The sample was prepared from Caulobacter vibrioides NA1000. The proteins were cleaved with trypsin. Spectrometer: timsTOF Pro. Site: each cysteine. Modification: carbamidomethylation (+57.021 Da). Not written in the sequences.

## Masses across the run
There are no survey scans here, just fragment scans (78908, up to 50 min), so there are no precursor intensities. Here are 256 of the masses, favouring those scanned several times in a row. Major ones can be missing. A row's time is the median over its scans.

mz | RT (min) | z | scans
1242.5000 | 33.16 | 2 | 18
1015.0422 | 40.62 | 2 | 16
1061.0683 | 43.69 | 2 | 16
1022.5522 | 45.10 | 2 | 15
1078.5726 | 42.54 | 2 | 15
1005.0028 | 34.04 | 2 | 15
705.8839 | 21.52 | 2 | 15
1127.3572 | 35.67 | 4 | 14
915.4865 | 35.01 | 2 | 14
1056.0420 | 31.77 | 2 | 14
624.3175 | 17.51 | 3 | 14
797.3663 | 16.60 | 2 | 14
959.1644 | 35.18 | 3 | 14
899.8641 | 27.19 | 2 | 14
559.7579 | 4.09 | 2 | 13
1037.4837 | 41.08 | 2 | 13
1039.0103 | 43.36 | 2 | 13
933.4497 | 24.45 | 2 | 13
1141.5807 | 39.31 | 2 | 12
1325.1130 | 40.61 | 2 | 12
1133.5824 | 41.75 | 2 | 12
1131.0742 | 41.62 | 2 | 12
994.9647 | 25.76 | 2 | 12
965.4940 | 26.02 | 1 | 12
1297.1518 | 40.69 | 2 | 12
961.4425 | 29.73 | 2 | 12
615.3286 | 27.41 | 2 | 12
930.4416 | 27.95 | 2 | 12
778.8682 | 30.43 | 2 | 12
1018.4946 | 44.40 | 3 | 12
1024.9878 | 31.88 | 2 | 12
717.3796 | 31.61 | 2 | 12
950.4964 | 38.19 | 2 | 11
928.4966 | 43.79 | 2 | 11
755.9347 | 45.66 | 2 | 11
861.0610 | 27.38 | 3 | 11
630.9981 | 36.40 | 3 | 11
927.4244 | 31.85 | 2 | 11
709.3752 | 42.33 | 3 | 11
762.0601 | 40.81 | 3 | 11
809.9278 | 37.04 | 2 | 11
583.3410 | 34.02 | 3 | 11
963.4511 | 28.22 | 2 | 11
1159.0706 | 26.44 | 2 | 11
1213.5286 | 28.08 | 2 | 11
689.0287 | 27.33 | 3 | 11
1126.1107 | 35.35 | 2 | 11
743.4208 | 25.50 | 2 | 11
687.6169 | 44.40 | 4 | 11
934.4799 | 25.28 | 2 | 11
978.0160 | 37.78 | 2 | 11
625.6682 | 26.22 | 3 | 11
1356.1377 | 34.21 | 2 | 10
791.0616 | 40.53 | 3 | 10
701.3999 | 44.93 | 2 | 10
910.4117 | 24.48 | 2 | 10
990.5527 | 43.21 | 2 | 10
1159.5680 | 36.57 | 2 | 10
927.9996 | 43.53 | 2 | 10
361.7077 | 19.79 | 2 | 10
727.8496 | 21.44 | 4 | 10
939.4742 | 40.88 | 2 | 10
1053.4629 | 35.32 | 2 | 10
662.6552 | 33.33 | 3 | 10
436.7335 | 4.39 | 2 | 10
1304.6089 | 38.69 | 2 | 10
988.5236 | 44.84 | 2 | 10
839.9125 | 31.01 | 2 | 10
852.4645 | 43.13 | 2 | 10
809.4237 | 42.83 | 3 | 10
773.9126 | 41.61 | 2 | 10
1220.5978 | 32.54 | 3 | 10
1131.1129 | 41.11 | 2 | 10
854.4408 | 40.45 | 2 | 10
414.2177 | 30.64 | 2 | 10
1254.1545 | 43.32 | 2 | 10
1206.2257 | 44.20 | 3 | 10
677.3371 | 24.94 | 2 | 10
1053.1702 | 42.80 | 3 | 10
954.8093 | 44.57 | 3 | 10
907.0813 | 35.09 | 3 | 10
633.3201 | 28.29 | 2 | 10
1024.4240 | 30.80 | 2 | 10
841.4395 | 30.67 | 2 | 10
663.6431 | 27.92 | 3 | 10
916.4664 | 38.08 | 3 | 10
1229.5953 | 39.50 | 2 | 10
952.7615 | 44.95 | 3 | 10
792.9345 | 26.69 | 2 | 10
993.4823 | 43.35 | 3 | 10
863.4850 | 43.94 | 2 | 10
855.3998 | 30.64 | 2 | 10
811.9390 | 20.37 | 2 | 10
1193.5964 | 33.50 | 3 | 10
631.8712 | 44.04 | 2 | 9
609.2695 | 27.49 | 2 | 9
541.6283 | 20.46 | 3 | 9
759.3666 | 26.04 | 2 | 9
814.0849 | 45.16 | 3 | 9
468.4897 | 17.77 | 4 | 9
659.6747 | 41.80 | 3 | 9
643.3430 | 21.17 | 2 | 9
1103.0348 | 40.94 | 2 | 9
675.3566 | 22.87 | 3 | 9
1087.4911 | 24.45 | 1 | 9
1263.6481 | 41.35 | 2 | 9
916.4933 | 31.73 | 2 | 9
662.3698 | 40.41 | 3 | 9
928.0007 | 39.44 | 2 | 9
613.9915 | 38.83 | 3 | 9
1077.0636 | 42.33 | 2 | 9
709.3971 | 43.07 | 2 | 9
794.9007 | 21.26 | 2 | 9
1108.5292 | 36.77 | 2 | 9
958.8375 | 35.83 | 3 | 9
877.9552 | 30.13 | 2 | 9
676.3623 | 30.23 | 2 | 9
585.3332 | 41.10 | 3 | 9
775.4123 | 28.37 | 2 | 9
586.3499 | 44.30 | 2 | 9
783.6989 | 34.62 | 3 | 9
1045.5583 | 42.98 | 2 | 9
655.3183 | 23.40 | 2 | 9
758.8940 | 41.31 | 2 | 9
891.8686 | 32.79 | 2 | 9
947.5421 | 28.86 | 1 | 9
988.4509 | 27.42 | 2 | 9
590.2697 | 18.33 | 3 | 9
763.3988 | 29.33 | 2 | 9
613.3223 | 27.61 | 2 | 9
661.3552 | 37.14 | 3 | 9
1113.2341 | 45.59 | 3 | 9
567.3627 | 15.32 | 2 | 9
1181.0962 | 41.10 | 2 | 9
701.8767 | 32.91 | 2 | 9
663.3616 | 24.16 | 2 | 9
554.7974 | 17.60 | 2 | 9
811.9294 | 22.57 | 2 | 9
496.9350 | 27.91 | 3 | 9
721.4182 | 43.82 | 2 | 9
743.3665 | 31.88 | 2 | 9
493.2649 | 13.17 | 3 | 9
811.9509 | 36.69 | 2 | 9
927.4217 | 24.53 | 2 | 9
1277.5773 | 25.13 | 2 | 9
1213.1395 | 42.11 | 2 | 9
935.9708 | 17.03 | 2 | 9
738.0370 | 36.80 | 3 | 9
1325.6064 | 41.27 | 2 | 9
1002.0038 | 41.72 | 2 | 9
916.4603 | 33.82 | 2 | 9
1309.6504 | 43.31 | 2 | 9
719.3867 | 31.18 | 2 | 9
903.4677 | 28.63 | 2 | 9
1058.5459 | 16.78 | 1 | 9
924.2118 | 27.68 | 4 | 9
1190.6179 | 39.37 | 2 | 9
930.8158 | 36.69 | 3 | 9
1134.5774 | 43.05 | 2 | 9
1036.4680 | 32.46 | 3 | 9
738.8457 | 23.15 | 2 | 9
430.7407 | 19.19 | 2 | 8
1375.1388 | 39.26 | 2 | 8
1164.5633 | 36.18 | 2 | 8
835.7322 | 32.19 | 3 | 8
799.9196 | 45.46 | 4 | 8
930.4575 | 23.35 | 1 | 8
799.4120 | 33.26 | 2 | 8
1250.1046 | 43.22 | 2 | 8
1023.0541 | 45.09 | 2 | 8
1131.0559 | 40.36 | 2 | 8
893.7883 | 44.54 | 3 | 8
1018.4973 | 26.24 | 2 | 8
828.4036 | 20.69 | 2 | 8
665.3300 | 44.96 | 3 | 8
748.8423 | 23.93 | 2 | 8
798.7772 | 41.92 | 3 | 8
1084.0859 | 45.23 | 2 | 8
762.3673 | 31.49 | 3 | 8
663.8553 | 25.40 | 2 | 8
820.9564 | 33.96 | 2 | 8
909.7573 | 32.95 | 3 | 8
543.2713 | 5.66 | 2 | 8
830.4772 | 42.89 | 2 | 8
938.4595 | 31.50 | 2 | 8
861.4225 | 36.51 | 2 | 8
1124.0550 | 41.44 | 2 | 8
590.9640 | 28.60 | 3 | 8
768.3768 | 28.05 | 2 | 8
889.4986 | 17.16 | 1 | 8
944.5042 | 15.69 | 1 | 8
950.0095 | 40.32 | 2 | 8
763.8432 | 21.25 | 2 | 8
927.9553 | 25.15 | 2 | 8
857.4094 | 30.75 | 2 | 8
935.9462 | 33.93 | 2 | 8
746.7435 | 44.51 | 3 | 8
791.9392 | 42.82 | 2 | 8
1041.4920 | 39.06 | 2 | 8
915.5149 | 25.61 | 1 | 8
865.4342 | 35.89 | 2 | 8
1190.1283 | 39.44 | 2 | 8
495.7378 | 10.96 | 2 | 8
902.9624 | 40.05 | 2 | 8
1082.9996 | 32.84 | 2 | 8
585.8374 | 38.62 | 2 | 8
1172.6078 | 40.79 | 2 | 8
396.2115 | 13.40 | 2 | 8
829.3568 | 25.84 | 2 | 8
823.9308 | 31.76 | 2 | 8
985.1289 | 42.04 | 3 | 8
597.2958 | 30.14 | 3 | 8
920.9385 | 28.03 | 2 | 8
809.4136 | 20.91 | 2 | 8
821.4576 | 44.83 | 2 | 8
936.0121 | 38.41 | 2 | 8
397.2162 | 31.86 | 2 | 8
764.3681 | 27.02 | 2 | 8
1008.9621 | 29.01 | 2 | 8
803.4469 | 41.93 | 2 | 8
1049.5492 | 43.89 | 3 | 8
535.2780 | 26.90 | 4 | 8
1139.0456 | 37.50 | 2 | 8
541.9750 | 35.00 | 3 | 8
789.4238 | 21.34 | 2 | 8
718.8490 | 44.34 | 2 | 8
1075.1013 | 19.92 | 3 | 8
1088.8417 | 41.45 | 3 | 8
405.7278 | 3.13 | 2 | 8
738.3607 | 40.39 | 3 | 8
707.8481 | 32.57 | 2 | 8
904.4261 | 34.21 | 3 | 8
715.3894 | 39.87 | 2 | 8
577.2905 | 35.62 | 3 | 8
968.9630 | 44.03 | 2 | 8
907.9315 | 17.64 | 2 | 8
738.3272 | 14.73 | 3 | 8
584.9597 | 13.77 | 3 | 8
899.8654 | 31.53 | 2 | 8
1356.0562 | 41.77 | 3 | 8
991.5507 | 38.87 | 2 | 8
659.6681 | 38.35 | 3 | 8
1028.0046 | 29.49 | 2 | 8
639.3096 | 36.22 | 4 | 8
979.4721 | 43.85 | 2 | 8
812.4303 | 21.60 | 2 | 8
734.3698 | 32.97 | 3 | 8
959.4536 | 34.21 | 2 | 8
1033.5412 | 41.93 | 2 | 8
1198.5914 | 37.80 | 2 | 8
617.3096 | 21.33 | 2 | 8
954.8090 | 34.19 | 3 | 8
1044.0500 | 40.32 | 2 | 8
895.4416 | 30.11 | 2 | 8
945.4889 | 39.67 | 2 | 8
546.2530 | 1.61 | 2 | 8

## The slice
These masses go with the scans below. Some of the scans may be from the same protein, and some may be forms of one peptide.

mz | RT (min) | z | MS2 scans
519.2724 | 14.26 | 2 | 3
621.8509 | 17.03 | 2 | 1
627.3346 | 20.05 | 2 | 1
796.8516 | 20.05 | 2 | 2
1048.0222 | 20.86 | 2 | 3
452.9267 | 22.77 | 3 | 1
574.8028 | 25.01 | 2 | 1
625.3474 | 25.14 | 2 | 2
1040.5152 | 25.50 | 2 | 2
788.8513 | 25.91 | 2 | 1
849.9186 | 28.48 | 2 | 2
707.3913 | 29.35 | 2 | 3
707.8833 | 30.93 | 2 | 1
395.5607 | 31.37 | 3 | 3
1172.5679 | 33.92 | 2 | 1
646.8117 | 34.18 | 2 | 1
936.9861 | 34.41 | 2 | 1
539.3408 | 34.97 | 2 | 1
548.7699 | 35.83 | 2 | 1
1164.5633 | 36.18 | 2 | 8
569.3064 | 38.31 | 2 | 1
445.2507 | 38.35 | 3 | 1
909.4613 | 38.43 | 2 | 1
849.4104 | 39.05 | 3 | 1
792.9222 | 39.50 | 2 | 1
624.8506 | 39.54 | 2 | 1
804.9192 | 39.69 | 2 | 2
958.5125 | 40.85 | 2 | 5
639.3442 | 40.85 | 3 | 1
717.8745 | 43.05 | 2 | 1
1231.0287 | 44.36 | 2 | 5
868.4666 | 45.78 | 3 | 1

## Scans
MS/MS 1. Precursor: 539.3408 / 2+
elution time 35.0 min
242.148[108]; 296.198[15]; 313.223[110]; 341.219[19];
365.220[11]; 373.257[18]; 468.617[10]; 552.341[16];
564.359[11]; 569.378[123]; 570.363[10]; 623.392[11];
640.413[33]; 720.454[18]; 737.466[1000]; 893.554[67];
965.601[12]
Ranking:
- LAGVPAPVVVR, 0.99
Source protein: DNA mismatch repair protein MutS (mutS, Q9AC54)
Fragment matches: 242.148 b3; 296.198 internal-PVV; 313.223 a4; 341.219 b4; 365.220 internal-VPAP; 373.257 y3; 569.378 y5; 623.392 y6-NH3; 640.413 y6; 737.466 y7; 893.554 y9

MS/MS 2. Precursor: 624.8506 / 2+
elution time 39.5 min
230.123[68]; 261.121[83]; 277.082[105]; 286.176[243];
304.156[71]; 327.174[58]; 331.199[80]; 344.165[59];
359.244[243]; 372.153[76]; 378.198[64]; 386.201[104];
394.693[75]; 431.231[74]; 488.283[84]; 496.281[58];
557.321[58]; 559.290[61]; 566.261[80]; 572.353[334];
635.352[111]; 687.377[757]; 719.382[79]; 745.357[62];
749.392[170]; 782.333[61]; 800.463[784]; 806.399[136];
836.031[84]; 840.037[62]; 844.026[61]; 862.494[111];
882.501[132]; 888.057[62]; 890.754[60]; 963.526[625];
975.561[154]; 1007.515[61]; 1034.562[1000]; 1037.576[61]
Ranking:
- TLAYLDNVLAR, 0.99
Source protein: Probable branched-chain-amino-acid aminotransferase (CCNA_03047, A0A0H3CDT0)
Fragment matches: 286.176 b3; 359.244 y3; 431.231 b4-H2O; 572.353 y5; 687.377 y6; 800.463 y7; 963.526 y8; 1034.562 y9

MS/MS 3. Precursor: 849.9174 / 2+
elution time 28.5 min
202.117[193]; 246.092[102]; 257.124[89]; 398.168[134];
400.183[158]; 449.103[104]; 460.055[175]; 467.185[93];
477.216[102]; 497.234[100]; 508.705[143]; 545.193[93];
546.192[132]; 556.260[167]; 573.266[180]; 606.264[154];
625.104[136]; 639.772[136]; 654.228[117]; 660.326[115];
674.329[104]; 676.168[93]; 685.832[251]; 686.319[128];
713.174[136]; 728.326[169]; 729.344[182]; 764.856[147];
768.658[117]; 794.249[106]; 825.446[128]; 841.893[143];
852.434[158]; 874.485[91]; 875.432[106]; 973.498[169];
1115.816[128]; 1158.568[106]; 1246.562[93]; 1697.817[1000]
Ranking:
- VAASPDGQVSLTDPDAR, 0.90
Source protein: Transposase (CCNA_00275, A0A0H3C5J7)
Fragment matches: 573.266 y5; 685.832 y13²⁺; 729.344 y14²⁺; 764.856 y15²⁺; 973.498 y9; 1158.568 y11

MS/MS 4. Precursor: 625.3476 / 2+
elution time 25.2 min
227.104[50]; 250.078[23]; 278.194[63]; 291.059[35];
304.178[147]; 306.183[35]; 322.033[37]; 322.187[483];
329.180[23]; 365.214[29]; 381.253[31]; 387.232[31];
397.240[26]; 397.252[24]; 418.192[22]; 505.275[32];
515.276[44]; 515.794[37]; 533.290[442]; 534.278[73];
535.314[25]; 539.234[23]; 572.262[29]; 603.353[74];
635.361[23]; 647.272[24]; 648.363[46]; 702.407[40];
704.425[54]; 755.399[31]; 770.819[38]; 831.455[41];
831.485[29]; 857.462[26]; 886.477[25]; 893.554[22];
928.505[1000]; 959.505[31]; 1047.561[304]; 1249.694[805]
Ranking:
- ALHPEVVETVR, 0.99
Source protein: 3-oxoadipate enol-lactonase/4-carboxymuconolactone decarboxylase (CCNA_02494, A0A0H3C984)
Fragment matches: 227.104 internal-PE; 304.178 b3-H2O; 322.187 b3; 533.290 y9²⁺; 603.353 y5; 702.407 y6; 831.455 y7; 857.462 b8-H2O; 928.505 y8; 1047.561 y9-H2O; 1249.694 precursor

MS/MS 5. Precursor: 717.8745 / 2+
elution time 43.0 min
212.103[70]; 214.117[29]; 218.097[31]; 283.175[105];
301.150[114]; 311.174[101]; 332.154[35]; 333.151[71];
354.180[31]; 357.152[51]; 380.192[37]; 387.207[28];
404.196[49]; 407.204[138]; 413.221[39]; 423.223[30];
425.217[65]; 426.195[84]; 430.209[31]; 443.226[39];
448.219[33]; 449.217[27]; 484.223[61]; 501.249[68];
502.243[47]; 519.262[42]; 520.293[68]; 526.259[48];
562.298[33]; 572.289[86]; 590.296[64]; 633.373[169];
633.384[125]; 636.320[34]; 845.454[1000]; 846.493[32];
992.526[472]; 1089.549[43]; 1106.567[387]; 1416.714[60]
Ranking:
- AASVNFPDLLMTR, 0.99
Source protein: Quinone oxidoreductase (CCNA_00809, A0A0H3C6C3)
Fragment matches: 212.103 b3-H2O; 214.117 internal-VN; 301.150 internal-SVN; 311.174 b4-H2O; 407.204 y3; 425.217 b5-H2O; 426.195 b5-NH3; 443.226 b5; 448.219 internal-SVNF; 520.293 y4; 562.298 a6; 572.289 b6-H2O; 590.296 b6; 633.373 y5; 845.454 y7; 992.526 y8; 1089.549 y9-NH3; 1106.567 y9

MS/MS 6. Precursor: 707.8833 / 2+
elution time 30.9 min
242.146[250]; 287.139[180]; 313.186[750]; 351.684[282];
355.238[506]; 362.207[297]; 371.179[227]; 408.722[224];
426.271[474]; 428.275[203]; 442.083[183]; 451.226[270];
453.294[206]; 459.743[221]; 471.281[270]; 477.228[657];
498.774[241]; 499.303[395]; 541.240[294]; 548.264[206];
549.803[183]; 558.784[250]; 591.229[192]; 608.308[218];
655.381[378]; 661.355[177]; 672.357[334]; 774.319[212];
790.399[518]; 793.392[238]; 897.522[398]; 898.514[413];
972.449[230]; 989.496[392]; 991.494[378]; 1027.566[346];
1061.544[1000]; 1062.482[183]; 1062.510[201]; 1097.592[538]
Ranking:
- AVALAAQQ(deam)IADGSAK, 0.98
Source protein: Acetyl-CoA acetyltransferase (CCNA_00544, A0A0H3C5Q0)
Fragment matches: 242.146 b3; 355.238 b4; 362.207 y4; 426.271 b5; 477.228 y5; 548.264 y6; 661.355 y7; 672.357 y14²⁺; 790.399 y8; 972.449 y10-NH3; 989.496 y10

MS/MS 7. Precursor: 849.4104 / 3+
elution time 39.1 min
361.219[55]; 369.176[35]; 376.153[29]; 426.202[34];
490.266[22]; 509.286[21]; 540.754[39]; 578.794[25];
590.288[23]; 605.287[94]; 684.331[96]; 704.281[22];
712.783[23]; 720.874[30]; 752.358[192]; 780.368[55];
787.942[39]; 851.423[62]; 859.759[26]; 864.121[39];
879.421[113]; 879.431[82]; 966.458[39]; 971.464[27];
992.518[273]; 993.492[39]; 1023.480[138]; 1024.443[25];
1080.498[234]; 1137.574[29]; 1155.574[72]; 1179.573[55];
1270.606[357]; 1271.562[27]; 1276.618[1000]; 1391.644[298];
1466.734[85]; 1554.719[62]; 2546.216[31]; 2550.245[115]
Ranking:
- AITGGHGADVIYDPVGGDVFDESVR, 0.99
Source protein: Quinone oxidoreductase (CCNA_00809, A0A0H3C6C3)
Fragment matches: 361.219 y3; 369.176 internal-DPVG; 376.153 internal-YDP; 426.202 internal-PVGGD; 490.266 y4; 540.754 y10²⁺; 590.288 y11²⁺; 605.287 y5; 684.331 b14²⁺; 752.358 y6; 780.368 b9; 851.423 y7; 879.431 b10; 966.458 y8; 971.464 b20²⁺; 992.518 b11; 1023.480 y9; 1080.498 y10; 1137.574 b12-H2O; 1155.574 b12; 1179.573 y11; 1270.606 b13; 1276.618 y12; 1391.644 y13; 1466.734 b15; 1554.719 y14; 2546.216 precursor

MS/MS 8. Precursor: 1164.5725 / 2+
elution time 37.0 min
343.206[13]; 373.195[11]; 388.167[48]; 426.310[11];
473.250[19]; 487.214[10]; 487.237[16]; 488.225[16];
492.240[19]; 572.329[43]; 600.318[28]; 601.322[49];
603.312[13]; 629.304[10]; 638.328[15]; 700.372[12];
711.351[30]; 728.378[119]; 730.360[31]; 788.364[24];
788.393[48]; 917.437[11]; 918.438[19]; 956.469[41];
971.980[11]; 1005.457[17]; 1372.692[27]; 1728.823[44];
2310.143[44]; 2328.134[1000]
Ranking:
- ICGGLVQPMPSALSEPQASETR, 0.90
Source protein: DNA mismatch repair protein MutS (mutS, Q9AC54)
Fragment matches: 388.167 b4; 492.240 y4; 600.318 b6; 629.304 y12-H2O²⁺; 711.351 b7-NH3; 728.378 b7; 788.393 y7; 917.437 y8; 956.469 b9; 1372.692 y13; 1728.823 y16; 2328.134 precursor

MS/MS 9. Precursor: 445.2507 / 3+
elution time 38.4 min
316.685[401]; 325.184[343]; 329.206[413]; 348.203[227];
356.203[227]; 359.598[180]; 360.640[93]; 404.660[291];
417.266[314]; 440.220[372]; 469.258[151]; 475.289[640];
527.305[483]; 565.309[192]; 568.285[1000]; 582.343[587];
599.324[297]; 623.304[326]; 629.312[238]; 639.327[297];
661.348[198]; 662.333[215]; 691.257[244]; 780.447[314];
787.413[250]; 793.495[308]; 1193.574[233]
Ranking:
- ARQPDALIFFR, 0.99
Source protein: DNA mismatch repair protein MutS (mutS, Q9AC54)
Fragment matches: 356.203 b3; 469.258 y3; 565.309 y4-NH3; 568.285 b5; 582.343 y4; 639.327 b6

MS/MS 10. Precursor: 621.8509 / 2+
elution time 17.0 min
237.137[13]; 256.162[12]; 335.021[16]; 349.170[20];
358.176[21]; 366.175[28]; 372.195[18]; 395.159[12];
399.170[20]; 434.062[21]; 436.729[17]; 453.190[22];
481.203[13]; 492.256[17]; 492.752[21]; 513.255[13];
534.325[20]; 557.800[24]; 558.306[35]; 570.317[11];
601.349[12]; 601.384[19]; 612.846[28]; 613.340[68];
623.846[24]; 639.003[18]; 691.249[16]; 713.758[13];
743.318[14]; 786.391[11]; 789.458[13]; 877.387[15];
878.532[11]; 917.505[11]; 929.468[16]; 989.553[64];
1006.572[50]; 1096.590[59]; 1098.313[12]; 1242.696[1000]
Ranking:
- HVEFREGKIK, 0.99
Source protein: Large ribosomal subunit protein bL33 (rpmG, B8GZL9)
Fragment matches: 237.137 b2; 366.175 b3; 492.256 b8²⁺; 513.255 b4; 612.846 precursor-H2O²⁺; 613.340 precursor-NH3²⁺; 989.553 y8-NH3; 1006.572 y8; 1096.590 b9; 1242.696 precursor

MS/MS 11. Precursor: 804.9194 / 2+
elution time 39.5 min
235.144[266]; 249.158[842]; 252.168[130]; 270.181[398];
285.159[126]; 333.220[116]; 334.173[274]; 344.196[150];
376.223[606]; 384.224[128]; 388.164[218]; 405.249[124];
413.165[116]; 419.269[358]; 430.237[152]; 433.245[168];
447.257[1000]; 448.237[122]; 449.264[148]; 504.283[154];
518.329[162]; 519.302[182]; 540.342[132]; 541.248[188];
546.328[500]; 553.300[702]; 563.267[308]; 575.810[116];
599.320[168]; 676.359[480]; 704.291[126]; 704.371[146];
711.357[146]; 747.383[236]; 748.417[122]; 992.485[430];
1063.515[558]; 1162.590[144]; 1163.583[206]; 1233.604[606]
Ranking:
- IYVAVANMALDDSVK, 0.99
Source protein: non-reducing end alpha-L-arabinofuranosidase (abfA, A0A0H3C6Q9)
Fragment matches: 249.158 a2; 270.181 internal-VAV; 376.223 b3; 388.164 internal-ANMA; 430.237 y4-H2O; 433.245 internal-YVAV; 447.257 b4; 448.237 y4; 518.329 a5; 546.328 b5; 563.267 y5; 676.359 y6; 747.383 y7; 992.485 y9; 1063.515 y10; 1162.590 y11; 1233.604 y12

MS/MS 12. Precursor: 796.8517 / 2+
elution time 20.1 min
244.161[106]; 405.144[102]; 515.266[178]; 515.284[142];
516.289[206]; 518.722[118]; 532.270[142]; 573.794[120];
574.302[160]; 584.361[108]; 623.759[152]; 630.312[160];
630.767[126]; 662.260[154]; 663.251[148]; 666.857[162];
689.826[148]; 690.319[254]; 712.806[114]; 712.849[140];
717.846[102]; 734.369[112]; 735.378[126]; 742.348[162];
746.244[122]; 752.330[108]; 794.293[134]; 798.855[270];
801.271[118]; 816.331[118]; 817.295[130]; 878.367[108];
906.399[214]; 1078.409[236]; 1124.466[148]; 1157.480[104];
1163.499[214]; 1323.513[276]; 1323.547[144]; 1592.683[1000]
Ranking:
- VAVCEQM(ox)EDPAEAK, 0.90
Source protein: DNA mismatch repair protein MutS (mutS, Q9AC54)
Fragment matches: 405.144 internal-EQM(ox); 515.284 y5; 630.312 y6; 662.260 y11²⁺; 816.331 b7-H2O; 906.399 y8; 1078.409 b9; 1157.480 b10-H2O; 1163.499 y10; 1323.513 y11

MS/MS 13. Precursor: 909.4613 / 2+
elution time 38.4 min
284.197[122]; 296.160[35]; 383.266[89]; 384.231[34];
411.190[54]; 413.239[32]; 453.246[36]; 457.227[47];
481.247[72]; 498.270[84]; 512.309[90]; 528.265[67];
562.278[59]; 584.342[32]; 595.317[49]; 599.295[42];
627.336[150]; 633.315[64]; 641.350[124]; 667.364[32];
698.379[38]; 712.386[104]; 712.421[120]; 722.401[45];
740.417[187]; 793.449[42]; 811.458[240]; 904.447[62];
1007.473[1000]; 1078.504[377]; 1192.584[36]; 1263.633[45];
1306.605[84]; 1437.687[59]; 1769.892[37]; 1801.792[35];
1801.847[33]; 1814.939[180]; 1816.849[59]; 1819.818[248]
Ranking:
- ALVVEDLAPNYAGCAVR, 0.99
Source protein: Quinone oxidoreductase (CCNA_00809, A0A0H3C6C3)
Fragment matches: 284.197 b3; 383.266 b4; 457.227 internal-VEDL; 512.309 b5; 562.278 y5; 627.336 b6; 633.315 y6; 712.421 a7; 740.417 b7; 793.449 b8-H2O; 811.458 b8; 1007.473 y9; 1078.504 y10

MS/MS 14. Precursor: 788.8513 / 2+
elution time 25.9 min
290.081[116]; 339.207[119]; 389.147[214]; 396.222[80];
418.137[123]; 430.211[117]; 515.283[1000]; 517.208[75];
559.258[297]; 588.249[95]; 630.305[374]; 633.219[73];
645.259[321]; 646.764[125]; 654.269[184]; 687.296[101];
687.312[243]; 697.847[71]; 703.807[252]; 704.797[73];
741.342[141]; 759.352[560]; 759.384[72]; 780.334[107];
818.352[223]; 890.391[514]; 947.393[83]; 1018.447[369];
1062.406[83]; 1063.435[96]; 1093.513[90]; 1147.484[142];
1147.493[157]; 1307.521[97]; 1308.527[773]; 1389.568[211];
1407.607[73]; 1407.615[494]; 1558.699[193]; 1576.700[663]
Against scan 12, this peptide measures about 16.00 Da lighter. Recurring here: scan 12's y5 and y6. Shifted by that mass, divided by the ion's charge: scan 12's y8 to 890.391, y10 to 1147.493, y11 to 1307.521, y11²⁺ to 654.269.
Ranking:
- VAVCEQMEDPAEAK, 0.99
Source protein: DNA mismatch repair protein MutS (mutS, Q9AC54)
Fragment matches: 290.081 internal-CE; 389.147 internal-VCE; 418.137 internal-CEQ; 430.211 b4; 515.283 y5; 517.208 internal-VCEQ; 559.258 b5; 630.305 y6; 645.259 y11-H2O²⁺; 654.269 y11²⁺; 687.312 b6; 703.807 y12²⁺; 741.342 y7-H2O; 759.352 y7; 780.334 precursor-NH3²⁺; 818.352 b7; 890.391 y8; 947.393 b8; 1018.447 y9; 1147.493 y10; 1307.521 y11; 1389.568 y12-NH3; 1576.700 precursor

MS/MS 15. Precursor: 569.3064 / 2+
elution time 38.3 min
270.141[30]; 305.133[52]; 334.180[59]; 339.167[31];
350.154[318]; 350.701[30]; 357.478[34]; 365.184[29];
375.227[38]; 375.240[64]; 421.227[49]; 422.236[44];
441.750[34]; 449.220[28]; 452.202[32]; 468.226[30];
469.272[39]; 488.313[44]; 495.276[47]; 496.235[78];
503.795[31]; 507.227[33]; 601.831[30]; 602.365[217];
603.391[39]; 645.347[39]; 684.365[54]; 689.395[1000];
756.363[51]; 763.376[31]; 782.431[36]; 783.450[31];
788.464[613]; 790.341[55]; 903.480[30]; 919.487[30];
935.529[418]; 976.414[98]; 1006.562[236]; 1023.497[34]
Ranking:
- MAFVSNLSLR, 0.99
Source protein: DNA mismatch repair protein MutS (mutS, Q9AC54)
Fragment matches: 350.154 b3; 375.240 y3; 421.227 a4; 449.220 b4; 488.313 y4; 495.276 y9-NH3²⁺; 503.795 y9²⁺; 602.365 y5; 689.395 y6; 763.376 b7; 788.464 y7; 935.529 y8; 1006.562 y9

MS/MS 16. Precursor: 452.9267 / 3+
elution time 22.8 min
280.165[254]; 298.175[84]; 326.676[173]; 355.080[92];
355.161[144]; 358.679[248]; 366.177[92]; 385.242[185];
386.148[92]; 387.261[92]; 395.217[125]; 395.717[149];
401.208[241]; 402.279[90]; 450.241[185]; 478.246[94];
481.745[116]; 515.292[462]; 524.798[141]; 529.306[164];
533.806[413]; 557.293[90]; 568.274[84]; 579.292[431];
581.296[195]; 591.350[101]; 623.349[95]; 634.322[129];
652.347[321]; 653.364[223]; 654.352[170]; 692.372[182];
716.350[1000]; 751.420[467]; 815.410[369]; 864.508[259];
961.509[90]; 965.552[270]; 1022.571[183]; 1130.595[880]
Ranking:
- ILTTLVHEM(ox)KR, 0.99
Source protein: Acetyl-CoA acetyltransferase (CCNA_00544, A0A0H3C5Q0)
Fragment matches: 326.676 y5-CH4SO²⁺; 358.679 y5²⁺; 366.177 internal-VHE; 450.241 y3; 515.292 y4-CH4SO; 557.293 y9-NH3²⁺; 579.292 y4; 652.347 y5-CH4SO; 716.350 y5; 751.420 y6-CH4SO; 815.410 y6; 864.508 y7-CH4SO; 965.552 y8-CH4SO; 1130.595 y9

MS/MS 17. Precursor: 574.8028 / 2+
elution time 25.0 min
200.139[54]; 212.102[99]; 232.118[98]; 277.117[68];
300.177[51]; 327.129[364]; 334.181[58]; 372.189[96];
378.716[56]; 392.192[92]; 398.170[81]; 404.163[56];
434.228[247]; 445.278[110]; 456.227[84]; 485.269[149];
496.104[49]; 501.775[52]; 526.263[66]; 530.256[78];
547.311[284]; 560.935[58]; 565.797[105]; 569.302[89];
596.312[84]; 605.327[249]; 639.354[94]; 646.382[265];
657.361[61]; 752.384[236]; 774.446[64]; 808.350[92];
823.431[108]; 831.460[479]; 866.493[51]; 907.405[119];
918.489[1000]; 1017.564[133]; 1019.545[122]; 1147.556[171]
Ranking:
- MVSGQVLTADK, 0.99
Source protein: non-reducing end alpha-L-arabinofuranosidase (abfA, A0A0H3C6Q9)
Fragment matches: 372.189 internal-VSGQ; 378.716 y7-H2O²⁺; 434.228 y4; 547.311 y5; 565.797 precursor-H2O²⁺; 646.382 y6; 774.446 y7; 831.460 y8; 918.489 y9; 1017.564 y10

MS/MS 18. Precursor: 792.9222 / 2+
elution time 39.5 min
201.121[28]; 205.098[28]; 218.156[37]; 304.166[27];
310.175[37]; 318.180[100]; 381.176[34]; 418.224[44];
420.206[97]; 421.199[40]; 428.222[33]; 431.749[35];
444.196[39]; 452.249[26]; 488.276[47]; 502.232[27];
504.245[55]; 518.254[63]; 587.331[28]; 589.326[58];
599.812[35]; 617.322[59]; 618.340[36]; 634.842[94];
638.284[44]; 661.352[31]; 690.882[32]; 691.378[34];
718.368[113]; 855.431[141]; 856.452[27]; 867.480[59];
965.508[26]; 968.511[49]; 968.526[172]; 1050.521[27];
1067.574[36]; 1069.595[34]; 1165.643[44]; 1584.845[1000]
Ranking:
- GFLAEVLHGAAVSDAK, 0.99
Source protein: 3-oxoadipate enol-lactonase/4-carboxymuconolactone decarboxylase (CCNA_02494, A0A0H3C984)
Fragment matches: 201.121 y2-NH3; 205.098 b2; 318.180 b3; 420.206 y4; 428.222 y9²⁺; 518.254 b5; 617.322 b6; 661.352 y7; 690.882 y14²⁺; 691.378 y14²⁺ M+1; 718.368 y8; 855.431 y9; 867.480 b8; 968.511 y10; 1067.574 y11; 1165.643 b12

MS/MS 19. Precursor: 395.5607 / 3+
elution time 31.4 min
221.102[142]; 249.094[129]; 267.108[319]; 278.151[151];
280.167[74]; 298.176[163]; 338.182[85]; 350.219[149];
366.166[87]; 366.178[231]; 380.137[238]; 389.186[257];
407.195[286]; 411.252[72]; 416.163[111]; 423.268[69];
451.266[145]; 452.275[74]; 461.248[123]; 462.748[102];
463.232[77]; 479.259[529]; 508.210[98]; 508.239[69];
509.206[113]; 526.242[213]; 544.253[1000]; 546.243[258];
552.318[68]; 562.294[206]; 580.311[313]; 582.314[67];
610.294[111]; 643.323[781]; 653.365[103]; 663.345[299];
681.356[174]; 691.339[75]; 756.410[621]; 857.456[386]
Compared with scan 16, the neutral mass is about 172.10 Da lighter. Shifted by that mass: scan 16's y3 to 278.151 (y2 here), y4 to 407.195 (y3 here), y5 to 544.253 (y4 here), y6 to 643.323 (y5 here).
Ranking:
- ILTTLVHEMK, 0.99
Source protein: Acetyl-CoA acetyltransferase (CCNA_00544, A0A0H3C5Q0)
Fragment matches: 267.108 internal-HE; 278.151 y2; 350.219 internal-LVH; 366.178 internal-VHE; 389.186 y3-H2O; 407.195 y3; 411.252 b4-H2O; 451.266 internal-TLVH; 479.259 internal-LVHE; 526.242 y4-H2O; 544.253 y4; 643.323 y5; 756.410 y6; 857.456 y7

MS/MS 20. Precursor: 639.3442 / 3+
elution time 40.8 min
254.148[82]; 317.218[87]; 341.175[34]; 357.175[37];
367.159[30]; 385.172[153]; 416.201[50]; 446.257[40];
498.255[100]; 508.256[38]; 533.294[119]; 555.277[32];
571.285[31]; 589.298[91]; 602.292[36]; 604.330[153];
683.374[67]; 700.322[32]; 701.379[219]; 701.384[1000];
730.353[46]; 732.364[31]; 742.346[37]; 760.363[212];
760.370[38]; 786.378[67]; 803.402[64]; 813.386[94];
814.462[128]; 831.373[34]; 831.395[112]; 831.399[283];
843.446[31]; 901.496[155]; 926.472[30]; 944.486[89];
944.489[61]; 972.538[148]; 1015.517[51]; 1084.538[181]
Ranking:
- TPVGSFNGALASLPASELGK, 0.99
Source protein: Acetyl-CoA acetyltransferase (CCNA_00544, A0A0H3C5Q0)
Fragment matches: 254.148 internal-PVG; 317.218 y3; 385.172 internal-PASE; 446.257 y4; 498.255 internal-PASEL; 533.294 y5; 555.277 internal-PASELG; 571.285 b6-H2O; 589.298 b6; 602.292 internal-PVGSFN; 604.330 y6; 683.374 y7-H2O; 701.384 y7; 732.364 a8; 742.346 b8-H2O; 760.363 b8; 803.402 a9; 813.386 b9-H2O; 814.462 y8; 831.399 b9; 901.496 y9; 926.472 b10-H2O; 944.486 b10; 972.538 y10; 1015.517 b11; 1084.538 b12-H2O

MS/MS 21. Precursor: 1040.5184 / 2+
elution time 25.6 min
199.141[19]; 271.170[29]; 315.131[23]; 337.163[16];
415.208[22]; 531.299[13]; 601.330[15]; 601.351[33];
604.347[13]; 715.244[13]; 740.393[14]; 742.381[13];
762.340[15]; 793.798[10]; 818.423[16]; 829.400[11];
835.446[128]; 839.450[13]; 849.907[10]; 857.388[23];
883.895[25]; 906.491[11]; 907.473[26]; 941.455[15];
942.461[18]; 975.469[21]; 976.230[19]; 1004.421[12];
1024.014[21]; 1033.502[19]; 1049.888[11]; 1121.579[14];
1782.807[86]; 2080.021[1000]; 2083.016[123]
Ranking:
- VVVAGGQ(deam)ESMSQAPHAQNLR, 0.35
- VVVAGGQESMSQ(deam)APHAQNLR, 0.20
Source protein: Acetyl-CoA acetyltransferase (CCNA_00544, A0A0H3C5Q0), if the peptide is right
Fragment matches for the first candidate: 199.141 b2; 601.351 y5; 818.423 y7-NH3; 835.446 y7; 906.491 y8; 941.455 y18²⁺; 1121.579 y10; 1782.807 y17; 2080.021 precursor

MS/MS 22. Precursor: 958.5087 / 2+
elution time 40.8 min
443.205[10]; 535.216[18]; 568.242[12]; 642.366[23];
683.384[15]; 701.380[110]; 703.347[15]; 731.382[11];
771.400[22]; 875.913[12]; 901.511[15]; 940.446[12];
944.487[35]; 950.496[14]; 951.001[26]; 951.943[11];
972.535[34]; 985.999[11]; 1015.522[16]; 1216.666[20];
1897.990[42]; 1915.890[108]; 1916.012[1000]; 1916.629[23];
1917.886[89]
Same neutral mass as scan 20, at another charge and at about the same time. Recurring here: that scan's b10, b11, y7, y9 and y10.
Ranking:
- TPVGSFNGALASLPASELGK, 0.60
Source protein: Acetyl-CoA acetyltransferase (CCNA_00544, A0A0H3C5Q0), if the peptide is right
Fragment matches: 683.384 y7-H2O; 701.380 y7; 703.347 b7; 901.511 y9; 944.487 b10; 972.535 y10; 1015.522 b11; 1916.012 precursor

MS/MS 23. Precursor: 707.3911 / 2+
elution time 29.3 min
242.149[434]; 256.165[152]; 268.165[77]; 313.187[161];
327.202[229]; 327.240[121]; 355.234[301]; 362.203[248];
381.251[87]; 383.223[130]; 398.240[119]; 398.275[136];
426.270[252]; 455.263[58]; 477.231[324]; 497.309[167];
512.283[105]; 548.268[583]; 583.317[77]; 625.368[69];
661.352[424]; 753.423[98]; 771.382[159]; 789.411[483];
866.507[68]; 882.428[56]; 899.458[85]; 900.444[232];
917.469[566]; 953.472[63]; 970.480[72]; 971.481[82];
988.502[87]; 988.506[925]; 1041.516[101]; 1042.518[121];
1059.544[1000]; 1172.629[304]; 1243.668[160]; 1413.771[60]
Compared with scan 6, the neutral mass is about 0.98 Da lighter. Shared peaks include that scan's b3, b4, b5, y4, y5, y6 and y7. Shifted by that mass: scan 6's y8 to 789.411, y10 to 988.506.
Ranking:
- AVALAAQQIADGSAK, 0.99
Source protein: Acetyl-CoA acetyltransferase (CCNA_00544, A0A0H3C5Q0)
Fragment matches: 242.149 b3; 256.165 internal-ALA; 313.187 internal-QIA; 327.202 internal-ALAA; 327.240 a4; 355.234 b4; 362.203 y4; 398.275 a5; 426.270 b5; 477.231 y5; 497.309 b6; 548.268 y6; 625.368 b7; 661.352 y7; 753.423 b8; 789.411 y8; 866.507 b9; 899.458 y9-H2O; 900.444 y9-NH3; 917.469 y9; 971.481 y10-NH3; 988.506 y10; 1042.518 y11-NH3; 1059.544 y11; 1172.629 y12; 1243.668 y13; 1413.771 precursor

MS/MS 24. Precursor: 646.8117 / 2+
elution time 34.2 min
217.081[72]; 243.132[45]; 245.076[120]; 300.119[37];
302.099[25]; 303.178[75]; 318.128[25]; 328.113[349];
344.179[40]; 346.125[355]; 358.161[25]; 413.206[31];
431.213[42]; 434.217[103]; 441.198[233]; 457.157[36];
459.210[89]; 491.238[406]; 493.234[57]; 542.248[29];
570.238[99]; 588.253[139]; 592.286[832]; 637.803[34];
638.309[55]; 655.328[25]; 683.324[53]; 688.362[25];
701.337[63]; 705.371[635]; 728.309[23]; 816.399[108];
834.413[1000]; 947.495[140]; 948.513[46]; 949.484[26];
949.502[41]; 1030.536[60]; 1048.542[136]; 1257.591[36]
Ranking:
- DETIELTGMAGR, 0.99
Source protein: MAPEG family membrane protein (CCNA_01690, A0A0H3C807)
Fragment matches: 217.081 a2; 243.132 internal-IE; 245.076 b2; 303.178 y3; 318.128 a3; 328.113 b3-H2O; 344.179 y7-H2O²⁺; 346.125 b3; 431.213 a4; 434.217 y4; 441.198 b4-H2O; 459.210 b4; 491.238 y5; 570.238 b5-H2O; 588.253 b5; 592.286 y6; 637.803 precursor-H2O²⁺; 683.324 b6-H2O; 701.337 b6; 705.371 y7; 816.399 y8-H2O; 834.413 y8; 947.495 y9; 1030.536 y10-H2O; 1048.542 y10

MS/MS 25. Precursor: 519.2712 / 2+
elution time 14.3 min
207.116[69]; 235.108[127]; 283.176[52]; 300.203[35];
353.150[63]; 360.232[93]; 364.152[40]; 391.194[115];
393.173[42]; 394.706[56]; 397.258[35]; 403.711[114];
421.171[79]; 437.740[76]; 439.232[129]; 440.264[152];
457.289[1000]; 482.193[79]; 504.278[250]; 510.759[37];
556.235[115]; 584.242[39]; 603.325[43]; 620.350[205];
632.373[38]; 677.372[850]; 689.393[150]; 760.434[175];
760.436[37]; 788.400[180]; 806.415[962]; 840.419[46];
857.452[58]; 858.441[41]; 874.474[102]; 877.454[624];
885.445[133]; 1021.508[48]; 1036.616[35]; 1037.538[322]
Ranking: unidentified

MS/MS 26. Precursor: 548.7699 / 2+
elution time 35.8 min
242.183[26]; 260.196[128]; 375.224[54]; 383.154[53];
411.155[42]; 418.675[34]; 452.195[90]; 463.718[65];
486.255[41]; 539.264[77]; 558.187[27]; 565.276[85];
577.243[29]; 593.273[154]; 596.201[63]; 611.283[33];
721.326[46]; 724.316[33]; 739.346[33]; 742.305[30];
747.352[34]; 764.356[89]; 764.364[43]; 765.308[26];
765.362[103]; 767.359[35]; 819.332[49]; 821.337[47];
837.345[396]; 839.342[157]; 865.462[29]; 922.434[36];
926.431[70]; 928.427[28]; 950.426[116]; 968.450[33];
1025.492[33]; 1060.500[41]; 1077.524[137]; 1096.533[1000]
Ranking: unassigned

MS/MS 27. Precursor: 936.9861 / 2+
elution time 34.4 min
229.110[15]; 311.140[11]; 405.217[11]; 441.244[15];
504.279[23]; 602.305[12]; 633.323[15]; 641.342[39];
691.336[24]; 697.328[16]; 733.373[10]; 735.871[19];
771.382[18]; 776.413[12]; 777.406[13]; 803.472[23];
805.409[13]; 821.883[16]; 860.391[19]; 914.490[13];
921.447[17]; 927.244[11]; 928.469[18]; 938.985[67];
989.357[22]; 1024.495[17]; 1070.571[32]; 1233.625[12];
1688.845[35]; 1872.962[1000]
Ranking:
- ALFATHYHELATLETR, 0.90
Source protein: DNA mismatch repair protein MutS (mutS, Q9AC54)
Fragment matches: 405.217 y3; 504.279 b5; 602.305 y5-NH3; 641.342 b6; 735.871 y12²⁺; 771.382 y13²⁺; 803.472 y7; 914.490 y8-H2O; 928.469 precursor-NH3²⁺; 1688.845 y14; 1872.962 precursor

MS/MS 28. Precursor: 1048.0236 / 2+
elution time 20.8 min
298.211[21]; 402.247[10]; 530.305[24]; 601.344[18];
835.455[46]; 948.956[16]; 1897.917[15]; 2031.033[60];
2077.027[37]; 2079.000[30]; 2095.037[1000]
Ranking:
- VVVAGGQESM(ox)SQAPHAQNLR, 0.90
Source protein: Acetyl-CoA acetyltransferase (CCNA_00544, A0A0H3C5Q0)
Fragment matches: 298.211 b3; 402.247 y3; 530.305 y4; 601.344 y5; 835.455 y7; 948.956 y18²⁺; 2095.037 precursor

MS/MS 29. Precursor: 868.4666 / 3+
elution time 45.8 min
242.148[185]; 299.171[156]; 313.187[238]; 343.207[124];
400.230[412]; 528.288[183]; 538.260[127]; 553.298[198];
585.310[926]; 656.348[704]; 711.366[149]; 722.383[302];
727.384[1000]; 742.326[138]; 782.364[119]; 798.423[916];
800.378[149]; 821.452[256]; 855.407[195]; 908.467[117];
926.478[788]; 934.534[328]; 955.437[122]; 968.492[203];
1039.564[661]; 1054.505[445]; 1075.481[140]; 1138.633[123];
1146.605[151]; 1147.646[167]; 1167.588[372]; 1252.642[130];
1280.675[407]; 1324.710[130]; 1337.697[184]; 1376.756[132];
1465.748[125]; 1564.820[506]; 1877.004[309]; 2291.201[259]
Ranking:
- AGIAPSDVDEVILGQVLQAAAGQGPAR, 0.99
Source protein: Acetyl-CoA acetyltransferase (CCNA_00544, A0A0H3C5Q0)
Fragment matches: 242.148 b3; 299.171 internal-LGQ; 313.187 b4; 343.207 y3; 400.230 y4; 528.288 y5; 585.310 y6; 656.348 y7; 711.366 b8; 727.384 y8; 798.423 y9; 926.478 y10; 955.437 b10; 1039.564 y11; 1054.505 b11; 1138.633 y12; 1167.588 b12; 1280.675 b13; 1337.697 b14; 1465.748 b15; 1564.820 b16; 1877.004 b19; 2291.201 y23

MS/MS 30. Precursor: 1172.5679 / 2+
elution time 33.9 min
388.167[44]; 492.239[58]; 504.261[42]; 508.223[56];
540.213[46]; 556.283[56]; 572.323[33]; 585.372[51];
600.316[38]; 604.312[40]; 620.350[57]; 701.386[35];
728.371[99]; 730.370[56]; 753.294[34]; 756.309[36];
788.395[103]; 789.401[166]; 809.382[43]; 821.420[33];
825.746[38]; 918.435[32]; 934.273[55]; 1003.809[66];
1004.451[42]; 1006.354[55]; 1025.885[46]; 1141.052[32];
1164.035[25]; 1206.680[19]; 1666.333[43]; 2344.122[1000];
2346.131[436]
Compared with scan 8, this peptide measures about 15.99 Da heavier. The peaks in common include that scan's b4, b6, b7, y4 and y7.
Ranking:
- ICGGLVQPM(ox)PSALSEPQASETR, 0.90
Source protein: DNA mismatch repair protein MutS (mutS, Q9AC54)
Fragment matches: 388.167 b4; 492.239 y4; 572.323 a6; 600.316 b6; 728.371 b7; 788.395 y7; 1004.451 y9; 1164.035 precursor-NH3²⁺; 2344.122 precursor

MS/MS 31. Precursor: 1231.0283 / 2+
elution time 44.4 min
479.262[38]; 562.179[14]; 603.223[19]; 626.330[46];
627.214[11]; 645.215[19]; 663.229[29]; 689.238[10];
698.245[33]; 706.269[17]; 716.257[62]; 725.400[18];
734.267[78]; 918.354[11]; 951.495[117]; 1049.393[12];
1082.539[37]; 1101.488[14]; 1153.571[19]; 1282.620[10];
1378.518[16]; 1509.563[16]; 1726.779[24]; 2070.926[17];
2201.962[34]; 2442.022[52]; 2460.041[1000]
Ranking: no peptide assigned
Seems to contain ions of: EEMGDTAPSMEEAMPEVFGQFK (2+, m/z 1230.53): 479.262 y4; 562.179 b5; 626.330 y5; 663.229 b6; 725.400 y6; 734.267 b7; 918.354 b9; 951.495 y8; 1049.393 b10; 1082.539 y9; 1153.571 y10; 1282.620 y11; 1378.518 b13; 1509.563 b14; 1726.779 y15; 2070.926 y19; 2201.962 y20

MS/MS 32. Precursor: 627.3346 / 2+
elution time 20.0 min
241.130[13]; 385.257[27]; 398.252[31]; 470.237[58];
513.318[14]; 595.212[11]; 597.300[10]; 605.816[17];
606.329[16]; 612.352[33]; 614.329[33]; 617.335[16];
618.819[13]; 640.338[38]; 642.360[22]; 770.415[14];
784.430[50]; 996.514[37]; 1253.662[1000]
Ranking:
- TRPDAVPLNDR, 0.90
Source protein: Probable branched-chain-amino-acid aminotransferase (CCNA_03047, A0A0H3CDT0)
Fragment matches: 241.130 b2-NH3; 470.237 b4; 597.300 y5-NH3; 612.352 a6; 614.329 y5; 618.819 precursor-NH3²⁺; 640.338 b6; 784.430 y7; 996.514 y9; 1253.662 precursor

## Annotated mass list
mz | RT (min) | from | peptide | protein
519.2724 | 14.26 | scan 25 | unknown | -
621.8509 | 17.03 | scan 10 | HVEFREGKIK | rpmG
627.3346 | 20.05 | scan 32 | TRPDAVPLNDR | Probable branched-chain-amino-acid aminotransferase (A0A0H3CDT0)
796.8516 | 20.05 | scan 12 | VAVCEQM(ox)EDPAEAK | mutS
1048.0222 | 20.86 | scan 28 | VVVAGGQESM(ox)SQAPHAQNLR | Acetyl-CoA acetyltransferase (A0A0H3C5Q0)
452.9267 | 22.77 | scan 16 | ILTTLVHEM(ox)KR | Acetyl-CoA acetyltransferase (A0A0H3C5Q0)
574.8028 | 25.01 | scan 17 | MVSGQVLTADK | abfA
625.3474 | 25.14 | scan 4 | ALHPEVVETVR | 3-oxoadipate enol-lactonase/4-carboxymuconolactone decarboxylase (A0A0H3C984)
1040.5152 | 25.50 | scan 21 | VVVAGGQ(deam)ESMSQAPHAQNLR (only a guess) | Acetyl-CoA acetyltransferase (A0A0H3C5Q0), if the peptide is right
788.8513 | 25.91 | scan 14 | VAVCEQMEDPAEAK | mutS
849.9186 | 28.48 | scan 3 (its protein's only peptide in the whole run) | VAASPDGQVSLTDPDAR | Transposase (A0A0H3C5J7) (rests on one peptide)
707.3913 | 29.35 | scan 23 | AVALAAQQIADGSAK | Acetyl-CoA acetyltransferase (A0A0H3C5Q0)
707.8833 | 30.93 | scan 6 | AVALAAQQ(deam)IADGSAK | Acetyl-CoA acetyltransferase (A0A0H3C5Q0)
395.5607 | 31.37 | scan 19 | ILTTLVHEMK | Acetyl-CoA acetyltransferase (A0A0H3C5Q0)
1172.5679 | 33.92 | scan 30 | ICGGLVQPM(ox)PSALSEPQASETR | mutS
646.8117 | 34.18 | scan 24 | DETIELTGMAGR | MAPEG family membrane protein (A0A0H3C807)
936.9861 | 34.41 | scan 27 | ALFATHYHELATLETR | mutS
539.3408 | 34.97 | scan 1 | LAGVPAPVVVR | mutS
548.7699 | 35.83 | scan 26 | unknown | -
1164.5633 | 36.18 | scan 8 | ICGGLVQPMPSALSEPQASETR | mutS
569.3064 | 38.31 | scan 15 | MAFVSNLSLR | mutS
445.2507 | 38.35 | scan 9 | ARQPDALIFFR | mutS
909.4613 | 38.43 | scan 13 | ALVVEDLAPNYAGCAVR | Quinone oxidoreductase (A0A0H3C6C3)
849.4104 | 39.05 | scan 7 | AITGGHGADVIYDPVGGDVFDESVR | Quinone oxidoreductase (A0A0H3C6C3)
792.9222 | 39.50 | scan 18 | GFLAEVLHGAAVSDAK | 3-oxoadipate enol-lactonase/4-carboxymuconolactone decarboxylase (A0A0H3C984)
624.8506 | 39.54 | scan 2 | TLAYLDNVLAR | Probable branched-chain-amino-acid aminotransferase (A0A0H3CDT0)
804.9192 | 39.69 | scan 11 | IYVAVANMALDDSVK | abfA
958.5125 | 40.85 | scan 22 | TPVGSFNGALASLPASELGK (uncertain) | Acetyl-CoA acetyltransferase (A0A0H3C5Q0), if the peptide is right
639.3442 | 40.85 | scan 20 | TPVGSFNGALASLPASELGK | Acetyl-CoA acetyltransferase (A0A0H3C5Q0)
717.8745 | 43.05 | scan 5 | AASVNFPDLLMTR | Quinone oxidoreductase (A0A0H3C6C3)
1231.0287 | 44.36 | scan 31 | unknown | -
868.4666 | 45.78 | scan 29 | AGIAPSDVDEVILGQVLQAAAGQGPAR | Acetyl-CoA acetyltransferase (A0A0H3C5Q0)

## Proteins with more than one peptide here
- Scans 1, 8, 9, 12, 14, 15, 27 and 30: 6 peptides of DNA mismatch repair protein MutS (mutS, Q9AC54). These scans cover residues 30-40, 98-111, 208-229, 764-789 and 819-829 of its 903 residues.
- Scans 2 and 32: 2 peptides of Probable branched-chain-amino-acid aminotransferase (CCNA_03047, A0A0H3CDT0). These scans cover residues 2-12 and 130-140 of its 251 residues.
- Scans 4 and 18: 2 peptides of 3-oxoadipate enol-lactonase/4-carboxymuconolactone decarboxylase (CCNA_02494, A0A0H3C984). These scans cover residues 159-169 and 255-270 of its 393 residues.
- Scans 5, 7 and 13: 3 peptides of Quinone oxidoreductase (CCNA_00809, A0A0H3C6C3). These scans cover residues 9-25, 43-55 and 209-233 of its 331 residues.
- Scans 6, 16, 19, 20, 23, 28 and 29: 6 peptides of Acetyl-CoA acetyltransferase (CCNA_00544, A0A0H3C5Q0). These scans cover residues 12-31, 41-67, 94-128 and 356-366 of its 391 residues. Scans 21 and 22 may belong here too.
- Scans 11 and 17: 2 peptides of non-reducing end alpha-L-arabinofuranosidase (abfA, A0A0H3C6Q9). These scans cover residues 437-451 and 463-473 of its 516 residues.